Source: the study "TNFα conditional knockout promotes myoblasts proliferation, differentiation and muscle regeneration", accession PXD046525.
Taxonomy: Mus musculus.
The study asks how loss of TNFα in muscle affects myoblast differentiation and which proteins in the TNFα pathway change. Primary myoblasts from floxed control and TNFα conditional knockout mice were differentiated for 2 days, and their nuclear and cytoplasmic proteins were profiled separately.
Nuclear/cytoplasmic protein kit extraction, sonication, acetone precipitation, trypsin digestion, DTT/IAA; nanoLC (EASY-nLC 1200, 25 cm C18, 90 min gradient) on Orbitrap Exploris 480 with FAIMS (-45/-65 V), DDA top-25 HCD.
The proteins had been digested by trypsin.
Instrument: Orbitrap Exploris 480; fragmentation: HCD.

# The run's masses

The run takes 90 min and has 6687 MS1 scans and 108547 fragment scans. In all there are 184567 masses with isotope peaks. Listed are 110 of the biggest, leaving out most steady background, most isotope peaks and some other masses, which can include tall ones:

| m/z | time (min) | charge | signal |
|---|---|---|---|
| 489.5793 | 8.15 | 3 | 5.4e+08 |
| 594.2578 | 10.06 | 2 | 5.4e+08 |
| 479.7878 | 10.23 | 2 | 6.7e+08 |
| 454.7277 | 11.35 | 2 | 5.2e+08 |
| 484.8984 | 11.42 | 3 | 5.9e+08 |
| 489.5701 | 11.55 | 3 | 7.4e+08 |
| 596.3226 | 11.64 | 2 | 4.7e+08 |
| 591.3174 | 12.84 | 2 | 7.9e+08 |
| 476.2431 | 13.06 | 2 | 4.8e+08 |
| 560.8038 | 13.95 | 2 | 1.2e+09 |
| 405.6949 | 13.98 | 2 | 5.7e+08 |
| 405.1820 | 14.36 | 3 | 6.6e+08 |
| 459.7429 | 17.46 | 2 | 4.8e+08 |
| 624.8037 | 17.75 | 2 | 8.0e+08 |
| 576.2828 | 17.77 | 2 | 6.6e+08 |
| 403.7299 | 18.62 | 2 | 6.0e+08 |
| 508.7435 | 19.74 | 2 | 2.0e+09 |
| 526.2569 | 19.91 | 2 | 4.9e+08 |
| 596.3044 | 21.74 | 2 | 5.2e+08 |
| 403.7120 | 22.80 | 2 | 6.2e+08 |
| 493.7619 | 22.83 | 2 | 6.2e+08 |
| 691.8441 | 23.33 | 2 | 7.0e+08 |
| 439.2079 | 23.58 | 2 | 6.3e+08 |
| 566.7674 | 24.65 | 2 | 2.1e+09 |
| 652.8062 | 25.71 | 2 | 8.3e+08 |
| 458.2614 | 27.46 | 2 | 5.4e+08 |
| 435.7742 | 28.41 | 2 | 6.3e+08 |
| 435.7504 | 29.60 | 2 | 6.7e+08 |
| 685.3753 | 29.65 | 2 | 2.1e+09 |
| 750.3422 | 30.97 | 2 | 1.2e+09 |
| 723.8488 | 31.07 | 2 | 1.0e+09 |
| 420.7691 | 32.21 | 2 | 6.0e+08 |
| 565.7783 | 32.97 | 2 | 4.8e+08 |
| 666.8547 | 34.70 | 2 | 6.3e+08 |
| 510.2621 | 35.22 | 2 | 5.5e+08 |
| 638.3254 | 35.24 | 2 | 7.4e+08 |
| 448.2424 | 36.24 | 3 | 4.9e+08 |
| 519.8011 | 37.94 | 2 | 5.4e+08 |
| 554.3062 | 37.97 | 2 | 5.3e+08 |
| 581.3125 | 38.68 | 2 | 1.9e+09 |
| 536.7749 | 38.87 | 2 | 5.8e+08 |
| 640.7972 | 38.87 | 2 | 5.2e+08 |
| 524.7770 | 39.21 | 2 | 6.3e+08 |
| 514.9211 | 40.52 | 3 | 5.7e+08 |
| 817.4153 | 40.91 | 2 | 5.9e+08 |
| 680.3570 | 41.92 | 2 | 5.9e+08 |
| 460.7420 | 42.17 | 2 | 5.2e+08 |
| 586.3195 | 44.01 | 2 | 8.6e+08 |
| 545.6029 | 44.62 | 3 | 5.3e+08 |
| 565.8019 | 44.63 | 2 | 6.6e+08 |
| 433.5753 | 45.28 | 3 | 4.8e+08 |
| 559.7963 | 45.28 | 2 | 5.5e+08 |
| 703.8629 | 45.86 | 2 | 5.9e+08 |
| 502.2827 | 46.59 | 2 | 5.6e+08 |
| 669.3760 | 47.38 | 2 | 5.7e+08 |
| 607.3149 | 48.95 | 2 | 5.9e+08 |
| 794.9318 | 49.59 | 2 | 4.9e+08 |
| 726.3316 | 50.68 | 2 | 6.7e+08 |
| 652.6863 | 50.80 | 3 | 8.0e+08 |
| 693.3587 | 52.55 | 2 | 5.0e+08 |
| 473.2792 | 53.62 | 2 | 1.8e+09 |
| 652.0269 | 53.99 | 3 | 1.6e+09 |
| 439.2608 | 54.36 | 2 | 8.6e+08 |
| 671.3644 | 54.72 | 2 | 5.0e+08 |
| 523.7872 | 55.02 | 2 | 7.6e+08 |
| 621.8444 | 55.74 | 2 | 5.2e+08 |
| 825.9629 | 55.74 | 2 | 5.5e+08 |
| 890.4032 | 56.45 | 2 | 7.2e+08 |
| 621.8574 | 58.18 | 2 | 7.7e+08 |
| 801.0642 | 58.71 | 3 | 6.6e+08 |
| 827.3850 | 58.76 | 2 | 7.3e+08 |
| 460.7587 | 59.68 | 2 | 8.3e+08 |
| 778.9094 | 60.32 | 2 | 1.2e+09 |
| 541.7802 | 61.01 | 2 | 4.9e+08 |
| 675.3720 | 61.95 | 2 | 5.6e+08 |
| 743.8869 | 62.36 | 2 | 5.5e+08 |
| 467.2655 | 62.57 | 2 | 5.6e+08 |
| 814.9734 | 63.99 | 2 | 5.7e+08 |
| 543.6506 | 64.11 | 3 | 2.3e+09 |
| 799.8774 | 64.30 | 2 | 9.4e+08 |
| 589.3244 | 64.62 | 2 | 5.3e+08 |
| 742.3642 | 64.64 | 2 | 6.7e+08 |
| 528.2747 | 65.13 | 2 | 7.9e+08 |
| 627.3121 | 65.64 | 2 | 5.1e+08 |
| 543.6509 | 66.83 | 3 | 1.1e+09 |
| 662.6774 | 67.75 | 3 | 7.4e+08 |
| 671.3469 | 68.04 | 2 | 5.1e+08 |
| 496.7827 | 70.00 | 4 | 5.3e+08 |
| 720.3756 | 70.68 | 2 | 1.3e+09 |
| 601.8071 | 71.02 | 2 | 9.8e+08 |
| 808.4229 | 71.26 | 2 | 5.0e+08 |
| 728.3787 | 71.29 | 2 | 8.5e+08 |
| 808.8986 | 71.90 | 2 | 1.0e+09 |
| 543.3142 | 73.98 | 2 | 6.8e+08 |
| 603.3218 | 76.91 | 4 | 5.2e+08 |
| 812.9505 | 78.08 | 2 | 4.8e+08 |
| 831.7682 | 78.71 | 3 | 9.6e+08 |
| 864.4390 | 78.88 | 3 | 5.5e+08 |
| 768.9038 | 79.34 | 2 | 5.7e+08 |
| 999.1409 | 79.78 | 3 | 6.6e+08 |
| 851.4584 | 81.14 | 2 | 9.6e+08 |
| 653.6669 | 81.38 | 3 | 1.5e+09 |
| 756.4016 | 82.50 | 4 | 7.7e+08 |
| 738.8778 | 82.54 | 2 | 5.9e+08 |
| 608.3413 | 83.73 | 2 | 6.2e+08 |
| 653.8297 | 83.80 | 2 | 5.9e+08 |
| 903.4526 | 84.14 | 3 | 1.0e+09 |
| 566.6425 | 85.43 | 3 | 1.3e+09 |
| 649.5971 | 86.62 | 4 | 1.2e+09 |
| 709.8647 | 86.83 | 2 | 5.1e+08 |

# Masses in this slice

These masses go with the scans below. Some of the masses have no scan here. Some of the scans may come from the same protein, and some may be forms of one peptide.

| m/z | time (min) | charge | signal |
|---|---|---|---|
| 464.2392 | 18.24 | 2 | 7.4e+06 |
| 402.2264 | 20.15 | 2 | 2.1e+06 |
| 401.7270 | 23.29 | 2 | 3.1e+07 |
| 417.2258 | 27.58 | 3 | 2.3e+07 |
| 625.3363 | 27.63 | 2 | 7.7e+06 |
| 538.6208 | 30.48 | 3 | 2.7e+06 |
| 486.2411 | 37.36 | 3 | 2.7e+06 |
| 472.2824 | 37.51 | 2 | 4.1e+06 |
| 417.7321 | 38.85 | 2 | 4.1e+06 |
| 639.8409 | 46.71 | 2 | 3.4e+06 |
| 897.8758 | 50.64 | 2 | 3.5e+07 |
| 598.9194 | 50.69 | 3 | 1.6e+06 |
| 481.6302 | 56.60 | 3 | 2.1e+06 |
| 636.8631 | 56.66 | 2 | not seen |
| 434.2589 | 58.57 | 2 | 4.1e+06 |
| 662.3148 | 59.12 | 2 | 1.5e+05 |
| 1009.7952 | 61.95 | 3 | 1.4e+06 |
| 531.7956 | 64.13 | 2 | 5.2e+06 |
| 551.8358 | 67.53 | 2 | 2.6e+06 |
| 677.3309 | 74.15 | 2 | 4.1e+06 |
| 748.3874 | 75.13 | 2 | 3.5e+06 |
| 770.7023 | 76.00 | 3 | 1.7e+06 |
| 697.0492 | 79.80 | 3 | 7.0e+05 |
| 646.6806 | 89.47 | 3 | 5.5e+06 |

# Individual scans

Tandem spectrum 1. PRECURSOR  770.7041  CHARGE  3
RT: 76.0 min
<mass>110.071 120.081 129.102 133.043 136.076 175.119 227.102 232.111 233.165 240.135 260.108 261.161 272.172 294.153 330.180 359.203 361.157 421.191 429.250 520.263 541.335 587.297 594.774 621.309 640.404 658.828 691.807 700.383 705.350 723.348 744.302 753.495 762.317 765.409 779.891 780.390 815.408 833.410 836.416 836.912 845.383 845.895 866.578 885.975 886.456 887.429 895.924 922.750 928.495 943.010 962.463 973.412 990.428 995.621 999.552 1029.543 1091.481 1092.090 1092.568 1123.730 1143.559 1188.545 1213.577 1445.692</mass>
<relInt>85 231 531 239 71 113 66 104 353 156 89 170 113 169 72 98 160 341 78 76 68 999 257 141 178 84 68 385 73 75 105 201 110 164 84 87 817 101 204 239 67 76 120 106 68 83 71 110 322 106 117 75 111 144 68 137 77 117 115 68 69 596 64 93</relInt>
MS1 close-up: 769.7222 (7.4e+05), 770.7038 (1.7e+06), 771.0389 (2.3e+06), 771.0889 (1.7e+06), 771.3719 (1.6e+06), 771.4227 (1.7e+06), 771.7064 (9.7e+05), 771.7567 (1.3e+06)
Fragment assignments: y(1)+ = 175.12, y(2)+ = 272.17, y(3)+ = 359.20, y(5)+ = 587.30, y(5)++ = 294.15, y(6)+ = 700.38, y(7)+ = 815.41, y(8)+ = 928.50, y(9)+ = 1029.54, y(16)++ = 895.92, b(2)+ = 261.16, b(3)+ = 421.19, b(4)+ = 520.26, b(5)+ = 621.31, a(2)+ = 233.17, C(cam)V-CO internal = 232.11, C(cam)V internal = 260.11, C(cam)VT internal = 361.16, Imm-F = 120.08, Imm-C(cam) = 133.04
Sequence: FIC(cam)VTPTTC(cam)SNTIDLPMSPR (0.99)
Protein: Signal transducer and activator of transcription 3 (Stat3, P42227)

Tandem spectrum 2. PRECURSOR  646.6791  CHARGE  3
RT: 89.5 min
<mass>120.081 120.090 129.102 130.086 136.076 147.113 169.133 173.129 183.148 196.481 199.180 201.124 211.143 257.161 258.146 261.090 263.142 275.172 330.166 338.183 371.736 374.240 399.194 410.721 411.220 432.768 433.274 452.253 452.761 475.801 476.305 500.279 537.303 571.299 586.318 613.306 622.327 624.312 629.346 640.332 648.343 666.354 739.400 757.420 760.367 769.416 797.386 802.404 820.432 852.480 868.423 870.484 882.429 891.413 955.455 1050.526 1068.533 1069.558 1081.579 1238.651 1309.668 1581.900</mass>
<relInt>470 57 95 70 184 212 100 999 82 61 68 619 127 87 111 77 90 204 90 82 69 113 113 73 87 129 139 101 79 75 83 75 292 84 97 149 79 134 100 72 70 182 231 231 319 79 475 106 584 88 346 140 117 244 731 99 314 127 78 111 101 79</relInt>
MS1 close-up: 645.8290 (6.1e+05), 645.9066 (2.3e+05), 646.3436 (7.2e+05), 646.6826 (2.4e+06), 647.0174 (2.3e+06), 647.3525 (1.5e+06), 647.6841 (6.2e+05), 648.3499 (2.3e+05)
Fragment assignments: y(1)+ = 147.11, y(2)+ = 275.17, y(3)+ = 374.24, y(4)+ = 537.30, y(5)+ = 666.35, y(6)+ = 797.39, y(6)++ = 399.19, y(7)+ = 868.42, y(8)+ = 955.46, y(9)+ = 1068.53, y(11)+ = 1238.65, y(12)+ = 1309.67, b(2)+ = 201.12, b(6)+ = 629.35, b(8)+ = 757.42, b(9)+ = 870.48, y(1)-H2O+ = 129.10, y(1)-NH3+ = 130.09, y(2)-H2O+ = 257.16, y(2)-NH3+ = 258.15, y(5)-H2O+ = 648.34, y(9)-H2O+ = 1050.53, b(8)-H2O+ = 739.40, b(9)-H2O+ = 852.48, a(2)+ = 173.13, ME internal = 261.09, SEL internal = 330.17, Imm-Y = 136.08
Sequence: SIVSELAGLLSAMEYVQK (0.99)
Protein: Signal transducer and activator of transcription 3 (Stat3, P42227)

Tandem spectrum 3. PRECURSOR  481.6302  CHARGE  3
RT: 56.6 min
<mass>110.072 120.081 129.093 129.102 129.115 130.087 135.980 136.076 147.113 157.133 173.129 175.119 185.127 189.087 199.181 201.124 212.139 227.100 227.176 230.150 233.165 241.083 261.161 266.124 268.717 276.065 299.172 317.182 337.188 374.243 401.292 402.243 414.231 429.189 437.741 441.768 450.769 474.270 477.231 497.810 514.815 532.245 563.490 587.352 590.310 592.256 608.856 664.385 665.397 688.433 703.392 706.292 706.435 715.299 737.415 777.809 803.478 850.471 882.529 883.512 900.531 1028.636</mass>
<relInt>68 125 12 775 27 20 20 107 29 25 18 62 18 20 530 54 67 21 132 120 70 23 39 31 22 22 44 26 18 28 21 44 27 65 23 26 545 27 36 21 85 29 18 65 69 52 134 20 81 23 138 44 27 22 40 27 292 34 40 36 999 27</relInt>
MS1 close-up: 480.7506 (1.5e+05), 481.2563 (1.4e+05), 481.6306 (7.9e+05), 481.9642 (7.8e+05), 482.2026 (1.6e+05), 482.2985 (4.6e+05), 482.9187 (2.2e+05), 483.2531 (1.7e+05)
Fragment assignments: y(1)+ = 175.12, y(3)+ = 401.29, y(6)+ = 706.44, y(7)+ = 803.48, y(7)++ = 402.24, y(8)+ = 900.53, y(8)++ = 450.77, y(9)+ = 1028.64, y(9)++ = 514.82, y(11)++ = 608.86, y(12)++ = 665.40, b(2)+ = 227.18, y(8)-H2O+ = 882.53, y(8)-NH3+ = 883.51, y(8)-H2O++ = 441.77, a(2)+ = 199.18, LS-CO internal = 173.13, ST internal = 189.09, LS internal = 201.12, TK-H2O internal = 212.14, TK internal = 230.15, FL-CO internal = 233.17, FL internal = 261.16, STK-H2O internal = 299.17, STK internal = 317.18, FLL internal = 374.24, Imm-F = 120.08, Imm-R = 129.12
Sequence: ILSTKPPGTFLLR (0.99)
Protein: Signal transducer and activator of transcription 3 (Stat3, P42227)

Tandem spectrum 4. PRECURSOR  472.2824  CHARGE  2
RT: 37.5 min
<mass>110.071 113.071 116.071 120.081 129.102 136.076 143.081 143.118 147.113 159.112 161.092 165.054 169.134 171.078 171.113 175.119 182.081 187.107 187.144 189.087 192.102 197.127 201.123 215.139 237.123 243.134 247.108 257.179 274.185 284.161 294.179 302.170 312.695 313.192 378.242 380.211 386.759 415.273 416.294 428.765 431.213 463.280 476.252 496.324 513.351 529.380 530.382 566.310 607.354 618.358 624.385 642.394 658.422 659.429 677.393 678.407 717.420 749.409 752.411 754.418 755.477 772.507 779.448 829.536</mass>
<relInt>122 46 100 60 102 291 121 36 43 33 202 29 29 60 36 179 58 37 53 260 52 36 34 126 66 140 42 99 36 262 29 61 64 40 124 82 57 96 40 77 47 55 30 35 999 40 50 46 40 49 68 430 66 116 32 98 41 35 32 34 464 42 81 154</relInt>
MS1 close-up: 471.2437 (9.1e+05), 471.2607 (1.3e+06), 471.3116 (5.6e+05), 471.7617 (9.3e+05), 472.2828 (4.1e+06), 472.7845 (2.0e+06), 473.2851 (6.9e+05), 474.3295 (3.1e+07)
Fragment assignments: y(1)+ = 175.12, y(3)+ = 416.29, y(4)+ = 513.35, y(4)++ = 257.18, y(5)+ = 642.39, y(6)+ = 755.48, y(6)++ = 378.24, y(7)++ = 428.77, b(2)+ = 189.09, b(3)+ = 302.17, b(4)+ = 431.21, y(4)-NH3+ = 496.32, y(5)-H2O+ = 624.39, y(5)-H2O++ = 312.70, b(2)-H2O+ = 171.08, b(3)-H2O+ = 284.16, b(7)-NH3+ = 752.41, a(2)+ = 161.09, precursor-H2O++ = 463.28, TL-CO internal = 187.14, TL-H2O internal = 197.13, TL internal = 215.14, LE internal = 243.13
Sequence: STLEPLKR (0.99)
Protein: Acidic leucine-rich nuclear phosphoprotein 32 family member B (Anp32b, Q9EST5)

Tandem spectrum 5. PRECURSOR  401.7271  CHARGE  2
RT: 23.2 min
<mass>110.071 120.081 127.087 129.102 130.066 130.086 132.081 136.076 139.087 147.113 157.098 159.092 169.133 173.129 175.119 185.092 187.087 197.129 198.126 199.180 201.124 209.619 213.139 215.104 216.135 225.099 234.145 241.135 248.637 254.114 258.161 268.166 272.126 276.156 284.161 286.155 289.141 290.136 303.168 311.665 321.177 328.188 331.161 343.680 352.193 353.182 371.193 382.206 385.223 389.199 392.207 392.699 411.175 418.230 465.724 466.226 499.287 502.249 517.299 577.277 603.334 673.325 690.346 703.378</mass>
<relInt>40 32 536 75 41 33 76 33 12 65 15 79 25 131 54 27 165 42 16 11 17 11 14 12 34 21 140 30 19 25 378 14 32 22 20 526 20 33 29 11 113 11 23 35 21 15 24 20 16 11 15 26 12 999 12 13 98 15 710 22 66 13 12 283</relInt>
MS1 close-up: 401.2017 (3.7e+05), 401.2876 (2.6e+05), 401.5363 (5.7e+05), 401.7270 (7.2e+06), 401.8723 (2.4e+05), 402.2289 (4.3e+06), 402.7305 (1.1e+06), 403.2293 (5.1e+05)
Fragment assignments: y(1)+ = 147.11, y(2)+ = 234.15, y(3)+ = 321.18, y(4)+ = 418.23, y(4)++ = 209.62, y(5)+ = 517.30, y(6)+ = 703.38, y(6)++ = 352.19, b(2)+ = 286.16, b(3)+ = 385.22, y(1)-H2O+ = 129.10, y(1)-NH3+ = 130.09, y(2)-H2O+ = 216.14, y(3)-H2O+ = 303.17, y(5)-H2O+ = 499.29, y(6)-NH3++ = 343.68, a(2)+ = 258.16, PS-CO internal = 157.10, VP-CO internal = 169.13, PS internal = 185.09, VP internal = 197.13, PSS-H2O internal = 254.11, PSS internal = 272.13, VPS internal = 284.16, VPSS internal = 371.19, Imm-W = 159.09
Sequence: VWVPSSK (0.99)
Protein: Myosin-9 (Myh9, Q8VDD5)

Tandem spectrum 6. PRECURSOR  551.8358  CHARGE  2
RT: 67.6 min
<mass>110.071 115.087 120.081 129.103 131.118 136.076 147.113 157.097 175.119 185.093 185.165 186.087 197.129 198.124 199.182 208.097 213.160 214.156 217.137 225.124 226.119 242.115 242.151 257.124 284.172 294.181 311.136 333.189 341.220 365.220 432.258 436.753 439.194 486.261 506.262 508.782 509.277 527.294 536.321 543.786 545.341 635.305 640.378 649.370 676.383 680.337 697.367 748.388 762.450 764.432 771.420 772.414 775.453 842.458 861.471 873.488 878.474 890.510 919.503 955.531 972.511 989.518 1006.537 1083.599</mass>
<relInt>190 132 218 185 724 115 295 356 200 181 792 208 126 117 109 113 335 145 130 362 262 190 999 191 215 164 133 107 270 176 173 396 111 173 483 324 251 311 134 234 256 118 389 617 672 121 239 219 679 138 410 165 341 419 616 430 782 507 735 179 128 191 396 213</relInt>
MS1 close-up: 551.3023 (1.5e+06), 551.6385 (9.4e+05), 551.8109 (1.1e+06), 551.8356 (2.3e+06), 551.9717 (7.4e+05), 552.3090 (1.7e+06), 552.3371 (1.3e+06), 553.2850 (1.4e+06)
Fragment assignments: y(1)+ = 147.11, y(2)+ = 294.18, y(3)+ = 365.22, y(6)+ = 649.37, y(7)+ = 762.45, y(8)+ = 890.51, b(2)+ = 213.16, b(3)+ = 341.22, y(1)-H2O+ = 129.10, y(8)-NH3+ = 873.49, a(2)+ = 185.17, Imm-F = 120.08
Sequence: VLQLGNIAFK (0.99)
Protein: Myosin-9 (Myh9, Q8VDD5)

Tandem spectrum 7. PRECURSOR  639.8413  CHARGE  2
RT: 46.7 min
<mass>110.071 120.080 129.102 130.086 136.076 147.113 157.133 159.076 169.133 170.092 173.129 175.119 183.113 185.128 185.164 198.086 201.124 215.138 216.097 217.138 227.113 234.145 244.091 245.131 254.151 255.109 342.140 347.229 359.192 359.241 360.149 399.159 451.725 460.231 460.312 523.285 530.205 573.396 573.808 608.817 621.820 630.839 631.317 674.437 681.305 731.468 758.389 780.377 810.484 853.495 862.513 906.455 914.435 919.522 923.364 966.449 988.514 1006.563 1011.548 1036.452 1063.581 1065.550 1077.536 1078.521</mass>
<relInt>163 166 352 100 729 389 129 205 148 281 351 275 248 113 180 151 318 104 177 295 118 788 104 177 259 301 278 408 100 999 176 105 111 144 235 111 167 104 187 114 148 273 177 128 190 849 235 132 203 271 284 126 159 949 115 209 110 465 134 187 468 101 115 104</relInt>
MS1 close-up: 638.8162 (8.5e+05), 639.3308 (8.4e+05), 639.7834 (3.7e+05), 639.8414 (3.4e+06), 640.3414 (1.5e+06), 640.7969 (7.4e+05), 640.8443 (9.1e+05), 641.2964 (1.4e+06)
Fragment assignments: y(1)+ = 147.11, y(2)+ = 234.15, y(3)+ = 347.23, y(4)+ = 460.31, y(5)+ = 573.40, y(6)+ = 674.44, y(7)+ = 731.47, y(8)+ = 862.51, y(9)+ = 919.52, y(10)+ = 1006.56, y(11)+ = 1063.58, b(3)+ = 216.10, b(5)+ = 360.15, y(1)-H2O+ = 129.10, y(1)-NH3+ = 130.09, y(11)-H2O++ = 523.29, y(12)-H2O++ = 573.81, b(3)-H2O+ = 198.09, b(4)-H2O+ = 255.11, b(5)-H2O+ = 342.14, b(6)-H2O+ = 399.16, b(7)-H2O+ = 530.21, b(11)-H2O+ = 914.44, precursor-H2O++ = 630.84, precursor-NH3++ = 631.32, GT internal = 159.08, IS-CO internal = 173.13, IS-H2O internal = 183.11, IS internal = 201.12, TL internal = 215.14
Sequence: GGTGSGMGTLLISK (0.99)
Protein: Tubulin beta-5 chain (Tubb5, P99024) (or a close relative)

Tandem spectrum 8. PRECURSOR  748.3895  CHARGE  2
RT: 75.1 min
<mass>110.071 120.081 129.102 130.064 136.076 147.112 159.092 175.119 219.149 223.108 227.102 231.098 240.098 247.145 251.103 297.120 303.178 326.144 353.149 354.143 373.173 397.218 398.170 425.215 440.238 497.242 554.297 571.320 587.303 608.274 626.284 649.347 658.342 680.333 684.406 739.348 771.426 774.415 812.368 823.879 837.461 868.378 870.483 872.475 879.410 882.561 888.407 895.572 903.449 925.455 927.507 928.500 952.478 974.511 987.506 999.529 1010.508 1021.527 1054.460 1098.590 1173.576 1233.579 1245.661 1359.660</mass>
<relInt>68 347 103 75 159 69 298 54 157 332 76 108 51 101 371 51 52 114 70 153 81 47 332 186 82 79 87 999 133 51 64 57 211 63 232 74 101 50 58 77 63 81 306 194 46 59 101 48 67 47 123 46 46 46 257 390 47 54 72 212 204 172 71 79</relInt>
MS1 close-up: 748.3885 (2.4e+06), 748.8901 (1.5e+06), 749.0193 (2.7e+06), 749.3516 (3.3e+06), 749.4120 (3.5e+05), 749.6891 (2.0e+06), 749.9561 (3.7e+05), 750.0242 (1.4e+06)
Fragment assignments: y(1)+ = 147.11, y(5)+ = 571.32, y(6)+ = 684.41, y(7)+ = 870.48, y(8)+ = 999.53, y(9)+ = 1098.59, y(10)+ = 1245.66, b(2)+ = 251.10, b(3)+ = 398.17, b(4)+ = 497.24, b(5)+ = 626.28, b(6)+ = 812.37, b(7)+ = 925.46, y(1)-H2O+ = 129.10, y(5)-NH3+ = 554.30, b(5)-H2O+ = 608.27, a(2)+ = 223.11, FV-CO internal = 219.15, FV internal = 247.15, PNN internal = 326.14, PNNV internal = 425.22, Imm-F = 120.08, Imm-Y = 136.08, Imm-W = 159.09
Sequence: SYFVEWIPNNVK (0.90)
Protein: Tubulin beta-5 chain (Tubb5, P99024) (or a close relative)

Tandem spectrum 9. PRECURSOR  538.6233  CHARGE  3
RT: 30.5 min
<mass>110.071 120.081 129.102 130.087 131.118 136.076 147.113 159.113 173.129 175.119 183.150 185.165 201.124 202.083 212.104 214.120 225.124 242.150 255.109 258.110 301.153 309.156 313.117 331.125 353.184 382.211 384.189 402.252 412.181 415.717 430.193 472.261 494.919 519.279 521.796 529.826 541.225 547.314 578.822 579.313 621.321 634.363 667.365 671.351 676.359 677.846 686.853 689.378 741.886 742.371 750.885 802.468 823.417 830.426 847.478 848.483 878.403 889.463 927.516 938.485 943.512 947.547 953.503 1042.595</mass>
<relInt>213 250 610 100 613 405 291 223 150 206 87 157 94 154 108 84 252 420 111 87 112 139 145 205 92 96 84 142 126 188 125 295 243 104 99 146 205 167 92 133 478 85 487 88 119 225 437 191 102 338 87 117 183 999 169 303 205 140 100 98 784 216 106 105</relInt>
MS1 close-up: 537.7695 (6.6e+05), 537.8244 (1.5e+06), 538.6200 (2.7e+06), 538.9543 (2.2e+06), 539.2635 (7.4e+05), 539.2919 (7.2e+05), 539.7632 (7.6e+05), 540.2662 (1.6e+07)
Fragment assignments: y(1)+ = 175.12, y(3)+ = 402.25, y(5)+ = 667.37, y(6)+ = 830.43, y(6)++ = 415.72, y(7)+ = 943.51, y(7)++ = 472.26, y(8)+ = 1042.60, y(8)++ = 521.80, y(9)++ = 578.82, y(11)++ = 686.85, y(12)++ = 750.89, b(2)+ = 242.15, y(11)-H2O++ = 677.85, y(12)-H2O++ = 741.89, y(12)-NH3++ = 742.37, b(2)-NH3+ = 225.12, b(3)-H2O+ = 353.18, SN internal = 202.08, NV internal = 214.12, QE internal = 258.11, SNV internal = 301.15, ESN-H2O internal = 313.12, ESN internal = 331.13, ESNV internal = 430.19, Imm-H = 110.07, Imm-Y = 136.08
Sequence: LQESNVLYQHNLR (0.90)
Protein: Signal transducer and activator of transcription 3 (Stat3, P42227)

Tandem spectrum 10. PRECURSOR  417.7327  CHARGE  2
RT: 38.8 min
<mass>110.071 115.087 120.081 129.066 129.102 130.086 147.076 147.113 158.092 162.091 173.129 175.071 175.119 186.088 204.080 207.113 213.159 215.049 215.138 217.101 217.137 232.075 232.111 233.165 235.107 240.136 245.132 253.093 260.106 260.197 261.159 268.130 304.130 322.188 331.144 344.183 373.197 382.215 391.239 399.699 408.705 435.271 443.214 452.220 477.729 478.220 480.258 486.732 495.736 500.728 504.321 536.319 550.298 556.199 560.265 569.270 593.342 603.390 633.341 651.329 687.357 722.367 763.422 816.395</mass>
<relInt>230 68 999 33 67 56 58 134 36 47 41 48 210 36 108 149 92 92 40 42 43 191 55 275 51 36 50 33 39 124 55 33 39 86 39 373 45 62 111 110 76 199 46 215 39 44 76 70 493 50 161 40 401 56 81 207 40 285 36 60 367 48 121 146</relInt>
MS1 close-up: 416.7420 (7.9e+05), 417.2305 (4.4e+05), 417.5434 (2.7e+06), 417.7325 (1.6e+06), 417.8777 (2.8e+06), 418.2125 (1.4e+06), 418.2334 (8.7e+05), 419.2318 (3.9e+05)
Fragment assignments: y(1)+ = 147.11, y(2)+ = 260.20, y(3)+ = 391.24, y(4)+ = 504.32, y(5)+ = 603.39, y(6)+ = 763.42, y(6)++ = 382.22, b(2)+ = 232.08, b(3)+ = 331.14, y(1)-H2O+ = 129.10, y(1)-NH3+ = 130.09, a(2)+ = 204.08
Sequence: AC(cam)VLMIK (0.99)
Protein: Myosin-9 (Myh9, Q8VDD5)

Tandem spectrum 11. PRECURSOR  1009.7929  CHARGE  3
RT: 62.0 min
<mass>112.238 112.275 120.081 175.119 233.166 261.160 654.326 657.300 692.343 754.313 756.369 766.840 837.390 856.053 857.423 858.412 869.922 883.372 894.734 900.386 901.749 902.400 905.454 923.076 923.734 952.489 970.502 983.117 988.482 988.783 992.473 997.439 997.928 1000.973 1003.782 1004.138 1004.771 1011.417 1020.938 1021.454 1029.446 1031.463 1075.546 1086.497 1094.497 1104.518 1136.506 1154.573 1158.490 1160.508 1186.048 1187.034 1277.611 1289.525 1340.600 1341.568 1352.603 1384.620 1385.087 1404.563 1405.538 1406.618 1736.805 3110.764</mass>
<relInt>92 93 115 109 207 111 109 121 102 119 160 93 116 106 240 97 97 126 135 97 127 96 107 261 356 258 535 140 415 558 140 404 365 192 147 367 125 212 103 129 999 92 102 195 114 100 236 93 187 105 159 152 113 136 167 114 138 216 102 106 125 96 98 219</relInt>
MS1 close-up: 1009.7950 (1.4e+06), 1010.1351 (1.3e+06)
Fragment assignments: y(1)+ = 175.12, y(6)+ = 754.31, y(7)+ = 883.37, y(8)+ = 1011.42, y(9)+ = 1158.49, y(10)+ = 1289.53, y(11)+ = 1404.56, y(12)++ = 766.84, y(17)++ = 1029.45, y(19)++ = 1136.51, y(20)++ = 1186.05, y(23)++ = 1340.60, y(24)+++ = 923.08, b(2)+ = 261.16, b(6)+ = 657.30, b(7)+ = 756.37, b(8)+ = 857.42, b(9)+ = 970.50, b(16)++ = 869.92, y(9)-CH4SO+ = 1094.50, y(17)-CH4SO++ = 997.44, y(17)-NH3++ = 1020.94, b(9)-H2O+ = 952.49, b(24)-H2O++ = 1352.60, a(2)+ = 233.17, precursor-H2O+++ = 1003.78, PGQQDK internal = 654.33, Imm-F = 120.08
Sequence: FLSN(deam)GHVTIPGQQDKDMFQETM(ox)EAMR (0.55); alternatively FLSN(deam)GHVTIPGQQDKDMFQETMEAM(ox)R (0.40)
Protein: Myosin-9 (Myh9, Q8VDD5)

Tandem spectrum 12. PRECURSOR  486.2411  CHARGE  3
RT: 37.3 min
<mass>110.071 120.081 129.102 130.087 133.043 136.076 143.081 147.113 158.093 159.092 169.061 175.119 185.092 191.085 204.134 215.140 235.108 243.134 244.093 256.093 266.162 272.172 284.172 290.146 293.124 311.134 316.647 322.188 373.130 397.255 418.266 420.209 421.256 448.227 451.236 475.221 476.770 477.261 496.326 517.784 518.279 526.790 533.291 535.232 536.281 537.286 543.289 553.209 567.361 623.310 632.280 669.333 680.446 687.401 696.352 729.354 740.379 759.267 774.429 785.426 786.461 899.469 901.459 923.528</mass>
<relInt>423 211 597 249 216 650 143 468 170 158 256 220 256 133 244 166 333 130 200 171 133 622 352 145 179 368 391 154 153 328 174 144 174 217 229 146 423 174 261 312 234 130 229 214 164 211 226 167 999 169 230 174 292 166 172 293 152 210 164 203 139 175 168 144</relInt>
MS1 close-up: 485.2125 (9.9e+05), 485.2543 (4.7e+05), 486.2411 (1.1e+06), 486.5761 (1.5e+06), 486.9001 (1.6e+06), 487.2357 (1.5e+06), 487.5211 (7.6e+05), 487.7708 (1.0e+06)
Fragment assignments: y(1)+ = 147.11, y(2)+ = 284.17, y(3)+ = 397.26, y(4)+ = 496.33, y(5)+ = 567.36, y(6)+ = 680.45, y(8)+ = 923.53, y(9)++ = 526.79, y(1)-H2O+ = 129.10, y(1)-NH3+ = 130.09, y(2)-H2O+ = 266.16, y(9)-H2O++ = 517.78, y(9)-NH3++ = 518.28, b(2)-H2O+ = 169.06, b(3)-H2O+ = 256.09, b(7)-H2O+ = 759.27, AVLH internal = 421.26, Imm-H = 110.07
Sequence: EGSMENEIAVLHK (0.99)
Protein: Calcium/calmodulin-dependent protein kinase type 1 (Camk1, Q91YS8)

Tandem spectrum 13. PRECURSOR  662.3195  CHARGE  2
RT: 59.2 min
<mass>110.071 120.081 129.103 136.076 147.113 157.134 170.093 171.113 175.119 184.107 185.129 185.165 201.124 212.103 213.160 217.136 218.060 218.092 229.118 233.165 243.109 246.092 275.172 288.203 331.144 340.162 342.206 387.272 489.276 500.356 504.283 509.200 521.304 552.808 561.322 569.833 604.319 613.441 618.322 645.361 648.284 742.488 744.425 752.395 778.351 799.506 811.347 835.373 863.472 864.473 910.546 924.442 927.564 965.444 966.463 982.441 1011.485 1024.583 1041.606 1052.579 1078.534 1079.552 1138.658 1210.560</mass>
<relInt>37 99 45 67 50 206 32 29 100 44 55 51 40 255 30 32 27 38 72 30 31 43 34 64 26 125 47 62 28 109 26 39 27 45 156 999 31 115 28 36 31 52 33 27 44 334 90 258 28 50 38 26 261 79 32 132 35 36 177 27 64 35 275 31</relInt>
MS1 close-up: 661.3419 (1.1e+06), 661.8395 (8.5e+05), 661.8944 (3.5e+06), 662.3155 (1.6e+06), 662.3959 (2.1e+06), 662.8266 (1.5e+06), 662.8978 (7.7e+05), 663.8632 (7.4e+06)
Fragment assignments: y(1)+ = 175.12, y(5)+ = 618.32, y(6)+ = 778.35, y(8)+ = 982.44, y(10)+ = 1210.56, b(2)+ = 229.12, b(3)+ = 342.21, b(4)+ = 489.28, b(7)+ = 835.37, a(2)+ = 201.12, Imm-F = 120.08
Sequence: LDLFGC(cam)EVTNR (0.90)
Protein: Acidic leucine-rich nuclear phosphoprotein 32 family member B (Anp32b, Q9EST5)

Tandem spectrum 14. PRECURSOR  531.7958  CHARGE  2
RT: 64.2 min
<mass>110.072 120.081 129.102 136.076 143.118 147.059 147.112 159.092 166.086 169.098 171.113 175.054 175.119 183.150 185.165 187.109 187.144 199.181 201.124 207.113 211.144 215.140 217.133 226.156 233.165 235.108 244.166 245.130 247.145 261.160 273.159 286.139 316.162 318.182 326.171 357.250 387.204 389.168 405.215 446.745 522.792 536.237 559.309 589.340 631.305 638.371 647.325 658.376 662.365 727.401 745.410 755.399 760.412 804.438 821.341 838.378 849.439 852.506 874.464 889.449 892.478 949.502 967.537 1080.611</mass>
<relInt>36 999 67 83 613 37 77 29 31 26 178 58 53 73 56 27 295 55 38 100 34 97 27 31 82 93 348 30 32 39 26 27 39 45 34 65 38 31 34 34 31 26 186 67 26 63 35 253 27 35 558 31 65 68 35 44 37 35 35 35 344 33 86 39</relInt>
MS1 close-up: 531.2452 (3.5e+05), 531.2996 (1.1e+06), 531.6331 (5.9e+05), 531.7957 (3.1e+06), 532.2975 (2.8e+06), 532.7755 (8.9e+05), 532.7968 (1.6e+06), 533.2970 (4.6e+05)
Fragment assignments: y(1)+ = 147.11, y(2)+ = 244.17, y(3)+ = 357.25, y(5)+ = 559.31, y(6)+ = 658.38, y(7)+ = 745.41, y(8)+ = 892.48, y(8)++ = 446.75, b(2)+ = 171.11, b(3)+ = 318.18, b(4)+ = 405.22, y(1)-H2O+ = 129.10, y(2)-H2O+ = 226.16, y(7)-H2O+ = 727.40, y(8)-H2O+ = 874.46, b(4)-H2O+ = 387.20, a(2)+ = 143.12, precursor-H2O++ = 522.79, SV-H2O internal = 169.10, LP-CO internal = 183.15, SV internal = 187.11, FS-CO internal = 207.11, LP internal = 211.14, LF-CO internal = 233.17, FS internal = 235.11, LF internal = 261.16, DLP internal = 326.17, SVSD internal = 389.17, Imm-F = 120.08
Sequence: GLFSVSDLPK (0.99)
Protein: Acidic leucine-rich nuclear phosphoprotein 32 family member B (Anp32b, Q9EST5)

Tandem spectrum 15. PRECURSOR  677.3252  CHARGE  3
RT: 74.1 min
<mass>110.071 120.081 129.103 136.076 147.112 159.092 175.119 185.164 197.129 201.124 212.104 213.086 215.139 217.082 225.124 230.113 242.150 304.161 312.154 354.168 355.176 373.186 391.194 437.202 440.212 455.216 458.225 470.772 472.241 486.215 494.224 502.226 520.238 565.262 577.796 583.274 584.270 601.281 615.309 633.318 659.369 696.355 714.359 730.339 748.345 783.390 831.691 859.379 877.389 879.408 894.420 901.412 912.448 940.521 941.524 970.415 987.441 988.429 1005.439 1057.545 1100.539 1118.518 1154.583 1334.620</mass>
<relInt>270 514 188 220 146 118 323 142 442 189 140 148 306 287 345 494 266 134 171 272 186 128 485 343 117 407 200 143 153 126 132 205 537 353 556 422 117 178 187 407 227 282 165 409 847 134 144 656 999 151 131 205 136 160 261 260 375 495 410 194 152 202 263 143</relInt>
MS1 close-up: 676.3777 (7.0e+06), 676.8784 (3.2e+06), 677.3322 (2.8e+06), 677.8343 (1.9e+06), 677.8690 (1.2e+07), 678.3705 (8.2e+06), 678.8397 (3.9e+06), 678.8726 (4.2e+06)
Fragment assignments: y(1)+ = 175.12, y(2)+ = 304.16, y(3)+ = 391.19, y(4)+ = 520.24, y(5)+ = 633.32, y(6)+ = 748.35, y(7)+ = 877.39, y(8)+ = 1005.44, y(9)+ = 1118.52, y(11)+ = 1334.62, b(2)+ = 225.12, b(3)+ = 354.17, b(4)+ = 455.22, b(5)+ = 583.27, b(6)+ = 696.36, b(7)+ = 783.39, b(8)+ = 912.45, y(3)-H2O+ = 373.19, y(4)-H2O+ = 502.23, y(5)-H2O+ = 615.31, y(6)-H2O+ = 730.34, y(7)-H2O+ = 859.38, y(8)-H2O+ = 987.44, y(8)-NH3+ = 988.43, y(8)-H2O++ = 494.22, y(9)-H2O+ = 1100.54, b(4)-H2O+ = 437.20, b(5)-H2O+ = 565.26, b(8)-H2O+ = 894.42, a(2)+ = 197.13, IS internal = 201.12, TQ-H2O internal = 212.10, SE internal = 217.08, TQ internal = 230.11, QI internal = 242.15, QISE internal = 458.23, LETQ internal = 472.24
Sequence: E(-h2o)LETQISELQEDLESER (0.30); alternatively ELET(-h2o)QISELQEDLESER (0.25); alternatively ELETQISELQED(-h2o)LESER (0.10); alternatively ELE(-h2o)TQISELQEDLESER (0.05); alternatively another sequence or form (0.30)
Protein: Myosin-9 (Myh9, Q8VDD5), if the peptide is right

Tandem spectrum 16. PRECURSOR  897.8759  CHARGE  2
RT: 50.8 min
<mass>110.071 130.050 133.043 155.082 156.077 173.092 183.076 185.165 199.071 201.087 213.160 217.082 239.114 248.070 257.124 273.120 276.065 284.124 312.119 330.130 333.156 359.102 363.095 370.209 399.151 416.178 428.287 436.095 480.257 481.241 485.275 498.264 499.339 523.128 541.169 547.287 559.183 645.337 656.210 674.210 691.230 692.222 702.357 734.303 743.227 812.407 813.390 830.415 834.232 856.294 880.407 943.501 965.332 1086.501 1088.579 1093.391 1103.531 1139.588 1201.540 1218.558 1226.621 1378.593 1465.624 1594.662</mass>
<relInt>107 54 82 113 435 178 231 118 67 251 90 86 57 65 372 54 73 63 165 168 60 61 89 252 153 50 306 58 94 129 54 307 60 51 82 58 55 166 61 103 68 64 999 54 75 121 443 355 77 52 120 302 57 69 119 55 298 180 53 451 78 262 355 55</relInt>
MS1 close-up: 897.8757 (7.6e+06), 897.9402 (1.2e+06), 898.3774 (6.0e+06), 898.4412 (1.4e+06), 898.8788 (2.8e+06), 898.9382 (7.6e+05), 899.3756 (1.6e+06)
Fragment assignments: y(1)+ = 156.08, y(2)+ = 257.12, y(3)+ = 370.21, y(4)+ = 498.26, y(5)+ = 645.34, y(6)+ = 702.36, y(7)+ = 830.42, y(8)+ = 943.50, y(9)+ = 1103.53, y(10)+ = 1218.56, y(11)+ = 1378.59, y(12)+ = 1465.62, y(13)+ = 1594.66, b(2)+ = 201.09, b(3)+ = 330.13, b(6)+ = 692.22, b(8)+ = 965.33, b(9)+ = 1093.39, y(2)-H2O+ = 239.11, y(4)-H2O+ = 480.26, y(4)-NH3+ = 481.24, y(7)-H2O+ = 812.41, y(7)-NH3+ = 813.39, y(9)-NH3+ = 1086.50, y(10)-NH3+ = 1201.54, b(2)-H2O+ = 183.08, b(3)-H2O+ = 312.12, b(4)-H2O+ = 399.15, b(5)-H2O+ = 559.18, b(6)-H2O+ = 674.21, a(2)+ = 173.09, ES-H2O internal = 199.07, ES internal = 217.08, SC(cam) internal = 248.07, C(cam)D internal = 276.07, QGF internal = 333.16, SC(cam)D internal = 363.10, C(cam)DC(cam) internal = 436.10, SC(cam)DC(cam) internal = 523.13, Imm-H = 110.07, Imm-C(cam) = 133.04
Sequence: EAESC(cam)DC(cam)LQGFQLTH (0.99)
Protein: Tubulin beta-5 chain (Tubb5, P99024) (or a close relative)

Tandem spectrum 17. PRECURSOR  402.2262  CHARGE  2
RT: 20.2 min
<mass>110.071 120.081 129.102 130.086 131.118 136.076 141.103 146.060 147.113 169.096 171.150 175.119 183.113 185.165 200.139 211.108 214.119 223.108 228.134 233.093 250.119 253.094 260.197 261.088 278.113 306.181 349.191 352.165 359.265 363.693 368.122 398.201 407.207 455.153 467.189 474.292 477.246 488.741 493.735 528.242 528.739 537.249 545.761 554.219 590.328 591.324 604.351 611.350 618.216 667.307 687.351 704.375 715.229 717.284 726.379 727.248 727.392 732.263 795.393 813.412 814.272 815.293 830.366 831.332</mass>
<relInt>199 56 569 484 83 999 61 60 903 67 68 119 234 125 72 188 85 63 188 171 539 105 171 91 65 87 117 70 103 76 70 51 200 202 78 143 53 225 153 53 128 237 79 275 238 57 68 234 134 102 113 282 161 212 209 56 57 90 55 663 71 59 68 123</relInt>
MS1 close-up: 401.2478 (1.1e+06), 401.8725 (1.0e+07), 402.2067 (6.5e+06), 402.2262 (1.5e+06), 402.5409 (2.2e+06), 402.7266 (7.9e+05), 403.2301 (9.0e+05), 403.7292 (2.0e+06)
Fragment assignments: y(1)+ = 147.11, y(3)+ = 349.19, y(4)+ = 477.25, y(5)+ = 590.33, y(6)+ = 704.38, b(2)+ = 214.12, y(1)-H2O+ = 129.10, y(1)-NH3+ = 130.09, y(6)-NH3+ = 687.35
Sequence: VNLQAMK (0.98)
Protein: Myosin-9 (Myh9, Q8VDD5)

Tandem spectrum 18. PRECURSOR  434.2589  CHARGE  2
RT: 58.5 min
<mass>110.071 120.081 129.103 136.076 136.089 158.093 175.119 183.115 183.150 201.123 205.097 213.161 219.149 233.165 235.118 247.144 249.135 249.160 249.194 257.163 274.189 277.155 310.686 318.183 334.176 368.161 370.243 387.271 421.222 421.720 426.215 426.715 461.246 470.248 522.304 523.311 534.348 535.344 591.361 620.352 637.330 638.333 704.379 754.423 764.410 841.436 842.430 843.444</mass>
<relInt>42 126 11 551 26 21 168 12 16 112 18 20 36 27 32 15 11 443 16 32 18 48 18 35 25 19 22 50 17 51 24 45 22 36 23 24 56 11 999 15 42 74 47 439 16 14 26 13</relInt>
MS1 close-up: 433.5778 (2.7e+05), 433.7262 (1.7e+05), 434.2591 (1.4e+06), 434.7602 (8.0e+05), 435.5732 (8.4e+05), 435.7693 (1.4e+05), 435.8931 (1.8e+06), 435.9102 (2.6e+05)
Fragment assignments: y(1)+ = 175.12, y(2)+ = 274.19, y(3)+ = 387.27, y(4)+ = 534.35, y(5)+ = 591.36, b(2)+ = 277.16, b(3)+ = 334.18, y(1)-NH3+ = 158.09, y(2)-NH3+ = 257.16, y(3)-NH3+ = 370.24, a(2)+ = 249.16, GF internal = 205.10, LV internal = 213.16, IGF internal = 318.18, Imm-F = 120.08, Imm-Y = 136.08
Sequence: YIGFLVR (0.95)
Protein: Protein lyl-1 (Lyl1, P27792)

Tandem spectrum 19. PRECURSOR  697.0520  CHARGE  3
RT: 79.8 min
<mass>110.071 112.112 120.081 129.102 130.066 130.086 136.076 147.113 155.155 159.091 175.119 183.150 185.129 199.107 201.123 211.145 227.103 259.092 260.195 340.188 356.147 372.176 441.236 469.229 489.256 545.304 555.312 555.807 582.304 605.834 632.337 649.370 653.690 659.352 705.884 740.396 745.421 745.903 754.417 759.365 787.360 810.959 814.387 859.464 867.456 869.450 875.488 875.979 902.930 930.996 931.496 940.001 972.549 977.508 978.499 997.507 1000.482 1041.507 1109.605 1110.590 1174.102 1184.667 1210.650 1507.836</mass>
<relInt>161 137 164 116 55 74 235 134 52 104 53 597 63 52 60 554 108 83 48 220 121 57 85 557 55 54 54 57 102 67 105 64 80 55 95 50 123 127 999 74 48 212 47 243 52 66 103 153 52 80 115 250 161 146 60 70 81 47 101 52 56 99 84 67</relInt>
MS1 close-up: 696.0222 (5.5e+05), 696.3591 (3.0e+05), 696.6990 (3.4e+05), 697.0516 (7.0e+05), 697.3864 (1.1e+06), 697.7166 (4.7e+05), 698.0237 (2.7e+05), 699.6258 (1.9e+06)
Fragment assignments: y(1)+ = 147.11, y(2)+ = 260.20, y(5)+ = 545.30, y(6)+ = 632.34, y(7)+ = 745.42, y(8)+ = 859.46, y(9)+ = 972.55, y(10)+ = 1109.61, y(10)++ = 555.31, y(11)+ = 1210.65, y(11)++ = 605.83, y(13)++ = 705.88, y(14)+ = 1507.84, y(14)++ = 754.42, y(15)++ = 810.96, y(16)++ = 875.49, y(17)++ = 940.00, b(2)+ = 211.15, b(3)+ = 340.19, b(4)+ = 469.23, y(1)-H2O+ = 129.10, y(1)-NH3+ = 130.09, y(14)-NH3++ = 745.90, y(17)-H2O++ = 931.00, y(17)-NH3++ = 931.50, a(1)+ = 112.11, a(2)+ = 183.15, a(4)+ = 441.24, SL internal = 201.12, EE internal = 259.09, EEL internal = 372.18, PSLTHL internal = 649.37, Imm-H = 110.07
Sequence: (+26)-LAEELPSLTHLNLSGNNLK (0.85); alternatively another sequence or form (0.15)
Protein: Acidic leucine-rich nuclear phosphoprotein 32 family member B (Anp32b, Q9EST5)

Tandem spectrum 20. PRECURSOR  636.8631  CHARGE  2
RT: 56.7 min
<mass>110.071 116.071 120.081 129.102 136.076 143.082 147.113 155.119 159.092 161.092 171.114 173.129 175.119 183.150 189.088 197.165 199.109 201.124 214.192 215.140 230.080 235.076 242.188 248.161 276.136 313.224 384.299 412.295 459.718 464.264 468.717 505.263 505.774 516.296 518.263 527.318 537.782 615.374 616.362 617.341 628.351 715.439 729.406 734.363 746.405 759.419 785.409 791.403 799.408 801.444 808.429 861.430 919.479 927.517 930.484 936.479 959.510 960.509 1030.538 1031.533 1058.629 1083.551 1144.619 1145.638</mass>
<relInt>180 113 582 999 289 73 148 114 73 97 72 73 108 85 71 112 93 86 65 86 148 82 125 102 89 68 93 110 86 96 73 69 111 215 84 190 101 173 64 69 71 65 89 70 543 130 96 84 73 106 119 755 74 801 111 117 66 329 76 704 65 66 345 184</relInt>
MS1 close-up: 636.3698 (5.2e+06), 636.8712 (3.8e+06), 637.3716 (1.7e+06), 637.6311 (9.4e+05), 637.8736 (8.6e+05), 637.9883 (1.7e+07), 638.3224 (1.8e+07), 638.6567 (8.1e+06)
Fragment assignments: y(1)+ = 175.12, y(4)+ = 516.30, y(5)+ = 615.37, y(6)+ = 746.41, y(7)+ = 861.43, y(8)+ = 960.51, y(9)+ = 1031.53, y(10)+ = 1144.62, b(2)+ = 242.19, b(3)+ = 313.22, b(4)+ = 412.30, b(5)+ = 527.32, a(2)+ = 214.19, a(4)+ = 384.30, precursor-NH3++ = 628.35, AV internal = 171.11, Imm-F = 120.08
Sequence: KLAVN(deam)MVPFPR (0.99)
Protein: Tubulin beta-5 chain (Tubb5, P99024) (or a close relative)

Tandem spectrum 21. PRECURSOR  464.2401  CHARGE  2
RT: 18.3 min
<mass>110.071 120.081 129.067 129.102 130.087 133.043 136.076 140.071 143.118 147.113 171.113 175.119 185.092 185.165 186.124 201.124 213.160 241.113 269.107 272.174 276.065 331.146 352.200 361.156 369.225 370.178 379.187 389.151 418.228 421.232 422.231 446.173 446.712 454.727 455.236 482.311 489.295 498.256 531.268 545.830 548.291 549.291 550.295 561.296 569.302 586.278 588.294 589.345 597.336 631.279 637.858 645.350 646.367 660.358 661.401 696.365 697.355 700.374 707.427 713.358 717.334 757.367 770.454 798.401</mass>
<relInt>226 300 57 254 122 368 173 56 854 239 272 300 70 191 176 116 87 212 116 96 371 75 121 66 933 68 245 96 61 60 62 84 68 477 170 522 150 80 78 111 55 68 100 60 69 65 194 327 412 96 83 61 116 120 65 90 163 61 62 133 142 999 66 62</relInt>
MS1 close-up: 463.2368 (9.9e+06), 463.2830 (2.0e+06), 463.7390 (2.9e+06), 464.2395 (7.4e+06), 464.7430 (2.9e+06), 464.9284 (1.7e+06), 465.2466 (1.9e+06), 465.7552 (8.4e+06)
Fragment assignments: y(1)+ = 175.12, y(2)+ = 272.17, y(3)+ = 369.23, y(4)+ = 482.31, y(5)+ = 597.34, y(6)+ = 757.37, y(6)++ = 379.19, b(2)+ = 171.11, b(3)+ = 331.15, b(4)+ = 446.17, y(3)-NH3+ = 352.20, y(6)-H2O++ = 370.18, a(2)+ = 143.12, precursor-H2O++ = 455.24, C(cam)D internal = 276.07, C(cam)DI internal = 389.15, Imm-C(cam) = 133.04
Sequence: AVC(cam)DIPPR (0.99)
Protein: Tubulin beta-5 chain (Tubb5, P99024) (or a close relative)

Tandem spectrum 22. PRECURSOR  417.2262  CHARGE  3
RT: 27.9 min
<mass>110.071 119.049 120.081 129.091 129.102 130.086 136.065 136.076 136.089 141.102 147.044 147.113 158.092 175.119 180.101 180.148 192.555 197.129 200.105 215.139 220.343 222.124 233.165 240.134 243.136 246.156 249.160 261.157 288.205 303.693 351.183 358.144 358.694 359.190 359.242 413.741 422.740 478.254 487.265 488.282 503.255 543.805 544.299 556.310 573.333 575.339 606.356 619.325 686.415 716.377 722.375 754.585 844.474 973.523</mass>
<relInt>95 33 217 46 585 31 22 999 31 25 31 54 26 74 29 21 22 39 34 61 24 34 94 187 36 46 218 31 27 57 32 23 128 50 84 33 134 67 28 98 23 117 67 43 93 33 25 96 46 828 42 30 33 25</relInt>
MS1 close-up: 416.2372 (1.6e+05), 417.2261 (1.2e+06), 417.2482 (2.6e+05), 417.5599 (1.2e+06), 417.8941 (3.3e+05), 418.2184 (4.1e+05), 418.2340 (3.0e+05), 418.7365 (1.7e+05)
Fragment assignments: y(1)+ = 175.12, y(2)+ = 246.16, y(3)+ = 359.24, y(4)+ = 488.28, y(5)+ = 619.33, y(6)+ = 716.38, y(6)++ = 358.69, y(7)+ = 844.47, y(7)++ = 422.74, y(8)+ = 973.52, y(8)++ = 487.27, y(9)++ = 543.81, y(1)-NH3+ = 158.09, y(7)-H2O++ = 413.74, y(8)-H2O++ = 478.25, a(2)+ = 249.16, LE-CO internal = 215.14, LE internal = 243.14, PME internal = 358.14, Imm-Y = 136.08
Sequence: YLEKPMEIAR (0.99)
Protein: Signal transducer and activator of transcription 3 (Stat3, P42227)

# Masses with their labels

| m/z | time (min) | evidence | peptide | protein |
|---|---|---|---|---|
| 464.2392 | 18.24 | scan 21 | AVC(cam)DIPPR | Tubb5 (or a close relative) |
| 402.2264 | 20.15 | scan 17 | VNLQAMK | Myh9 |
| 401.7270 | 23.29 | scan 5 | VWVPSSK | Myh9 |
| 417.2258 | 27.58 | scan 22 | YLEKPMEIAR | Stat3 |
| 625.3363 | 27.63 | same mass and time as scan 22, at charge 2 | YLEKPMEIAR | Stat3 |
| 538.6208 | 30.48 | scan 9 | LQESNVLYQHNLR | Stat3 |
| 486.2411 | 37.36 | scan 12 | EGSMENEIAVLHK | Camk1 |
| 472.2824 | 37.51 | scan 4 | STLEPLKR | Anp32b |
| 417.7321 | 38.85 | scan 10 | AC(cam)VLMIK | Myh9 |
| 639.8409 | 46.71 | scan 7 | GGTGSGMGTLLISK | Tubb5 (or a close relative) |
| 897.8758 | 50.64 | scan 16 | EAESC(cam)DC(cam)LQGFQLTH | Tubb5 (or a close relative) |
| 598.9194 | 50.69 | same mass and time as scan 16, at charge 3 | EAESC(cam)DC(cam)LQGFQLTH | Tubb5 (or a close relative) |
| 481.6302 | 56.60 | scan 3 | ILSTKPPGTFLLR | Stat3 |
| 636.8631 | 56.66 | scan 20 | KLAVN(deam)MVPFPR | Tubb5 (or a close relative) |
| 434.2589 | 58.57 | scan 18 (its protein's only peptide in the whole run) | YIGFLVR | Lyl1 (rests on one peptide) |
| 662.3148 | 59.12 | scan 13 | LDLFGC(cam)EVTNR | Anp32b |
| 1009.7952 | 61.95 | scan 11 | FLSN(deam)GHVTIPGQQDKDMFQETM(ox)EAMR (site uncertain) | Myh9 |
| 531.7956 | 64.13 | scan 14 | GLFSVSDLPK | Anp32b |
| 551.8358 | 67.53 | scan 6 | VLQLGNIAFK | Myh9 |
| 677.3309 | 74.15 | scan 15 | E(-h2o)LETQISELQEDLESER (only a guess) | Myh9, if the peptide is right |
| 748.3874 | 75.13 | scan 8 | SYFVEWIPNNVK | Tubb5 (or a close relative) |
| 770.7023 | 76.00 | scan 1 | FIC(cam)VTPTTC(cam)SNTIDLPMSPR | Stat3 |
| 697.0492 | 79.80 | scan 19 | (+26)-LAEELPSLTHLNLSGNNLK | Anp32b |
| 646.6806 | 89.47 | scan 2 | SIVSELAGLLSAMEYVQK | Stat3 |

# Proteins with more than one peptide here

- Scans 1, 2, 3, 9 and 22: 5 peptides of Signal transducer and activator of transcription 3 (Stat3, P42227). These scans cover residues 72-84, 94-103, 216-233, 597-609 and 710-729 of its 770 residues.
- Scans 4, 13, 14 and 19: 4 peptides of Acidic leucine-rich nuclear phosphoprotein 32 family member B (Anp32b, Q9EST5). These scans cover residues 53-62, 83-101, 104-111 and 118-128 of its 272 residues.
- Scans 5, 6, 10, 11 and 17: 5 peptides of Myosin-9 (Myh9, Q8VDD5). These scans cover residues 32-38, 302-327, 346-355, 739-745 and 1560-1566 of its 1960 residues. Scan 15 may belong here too.
- Scans 7, 8, 16, 20 and 21: 5 peptides of Tubulin beta-5 chain (Tubb5, P99024). These scans cover residues 123-137, 141-154, 252-262, 339-350 and 352-359 of its 444 residues. Each could also come from a close relative.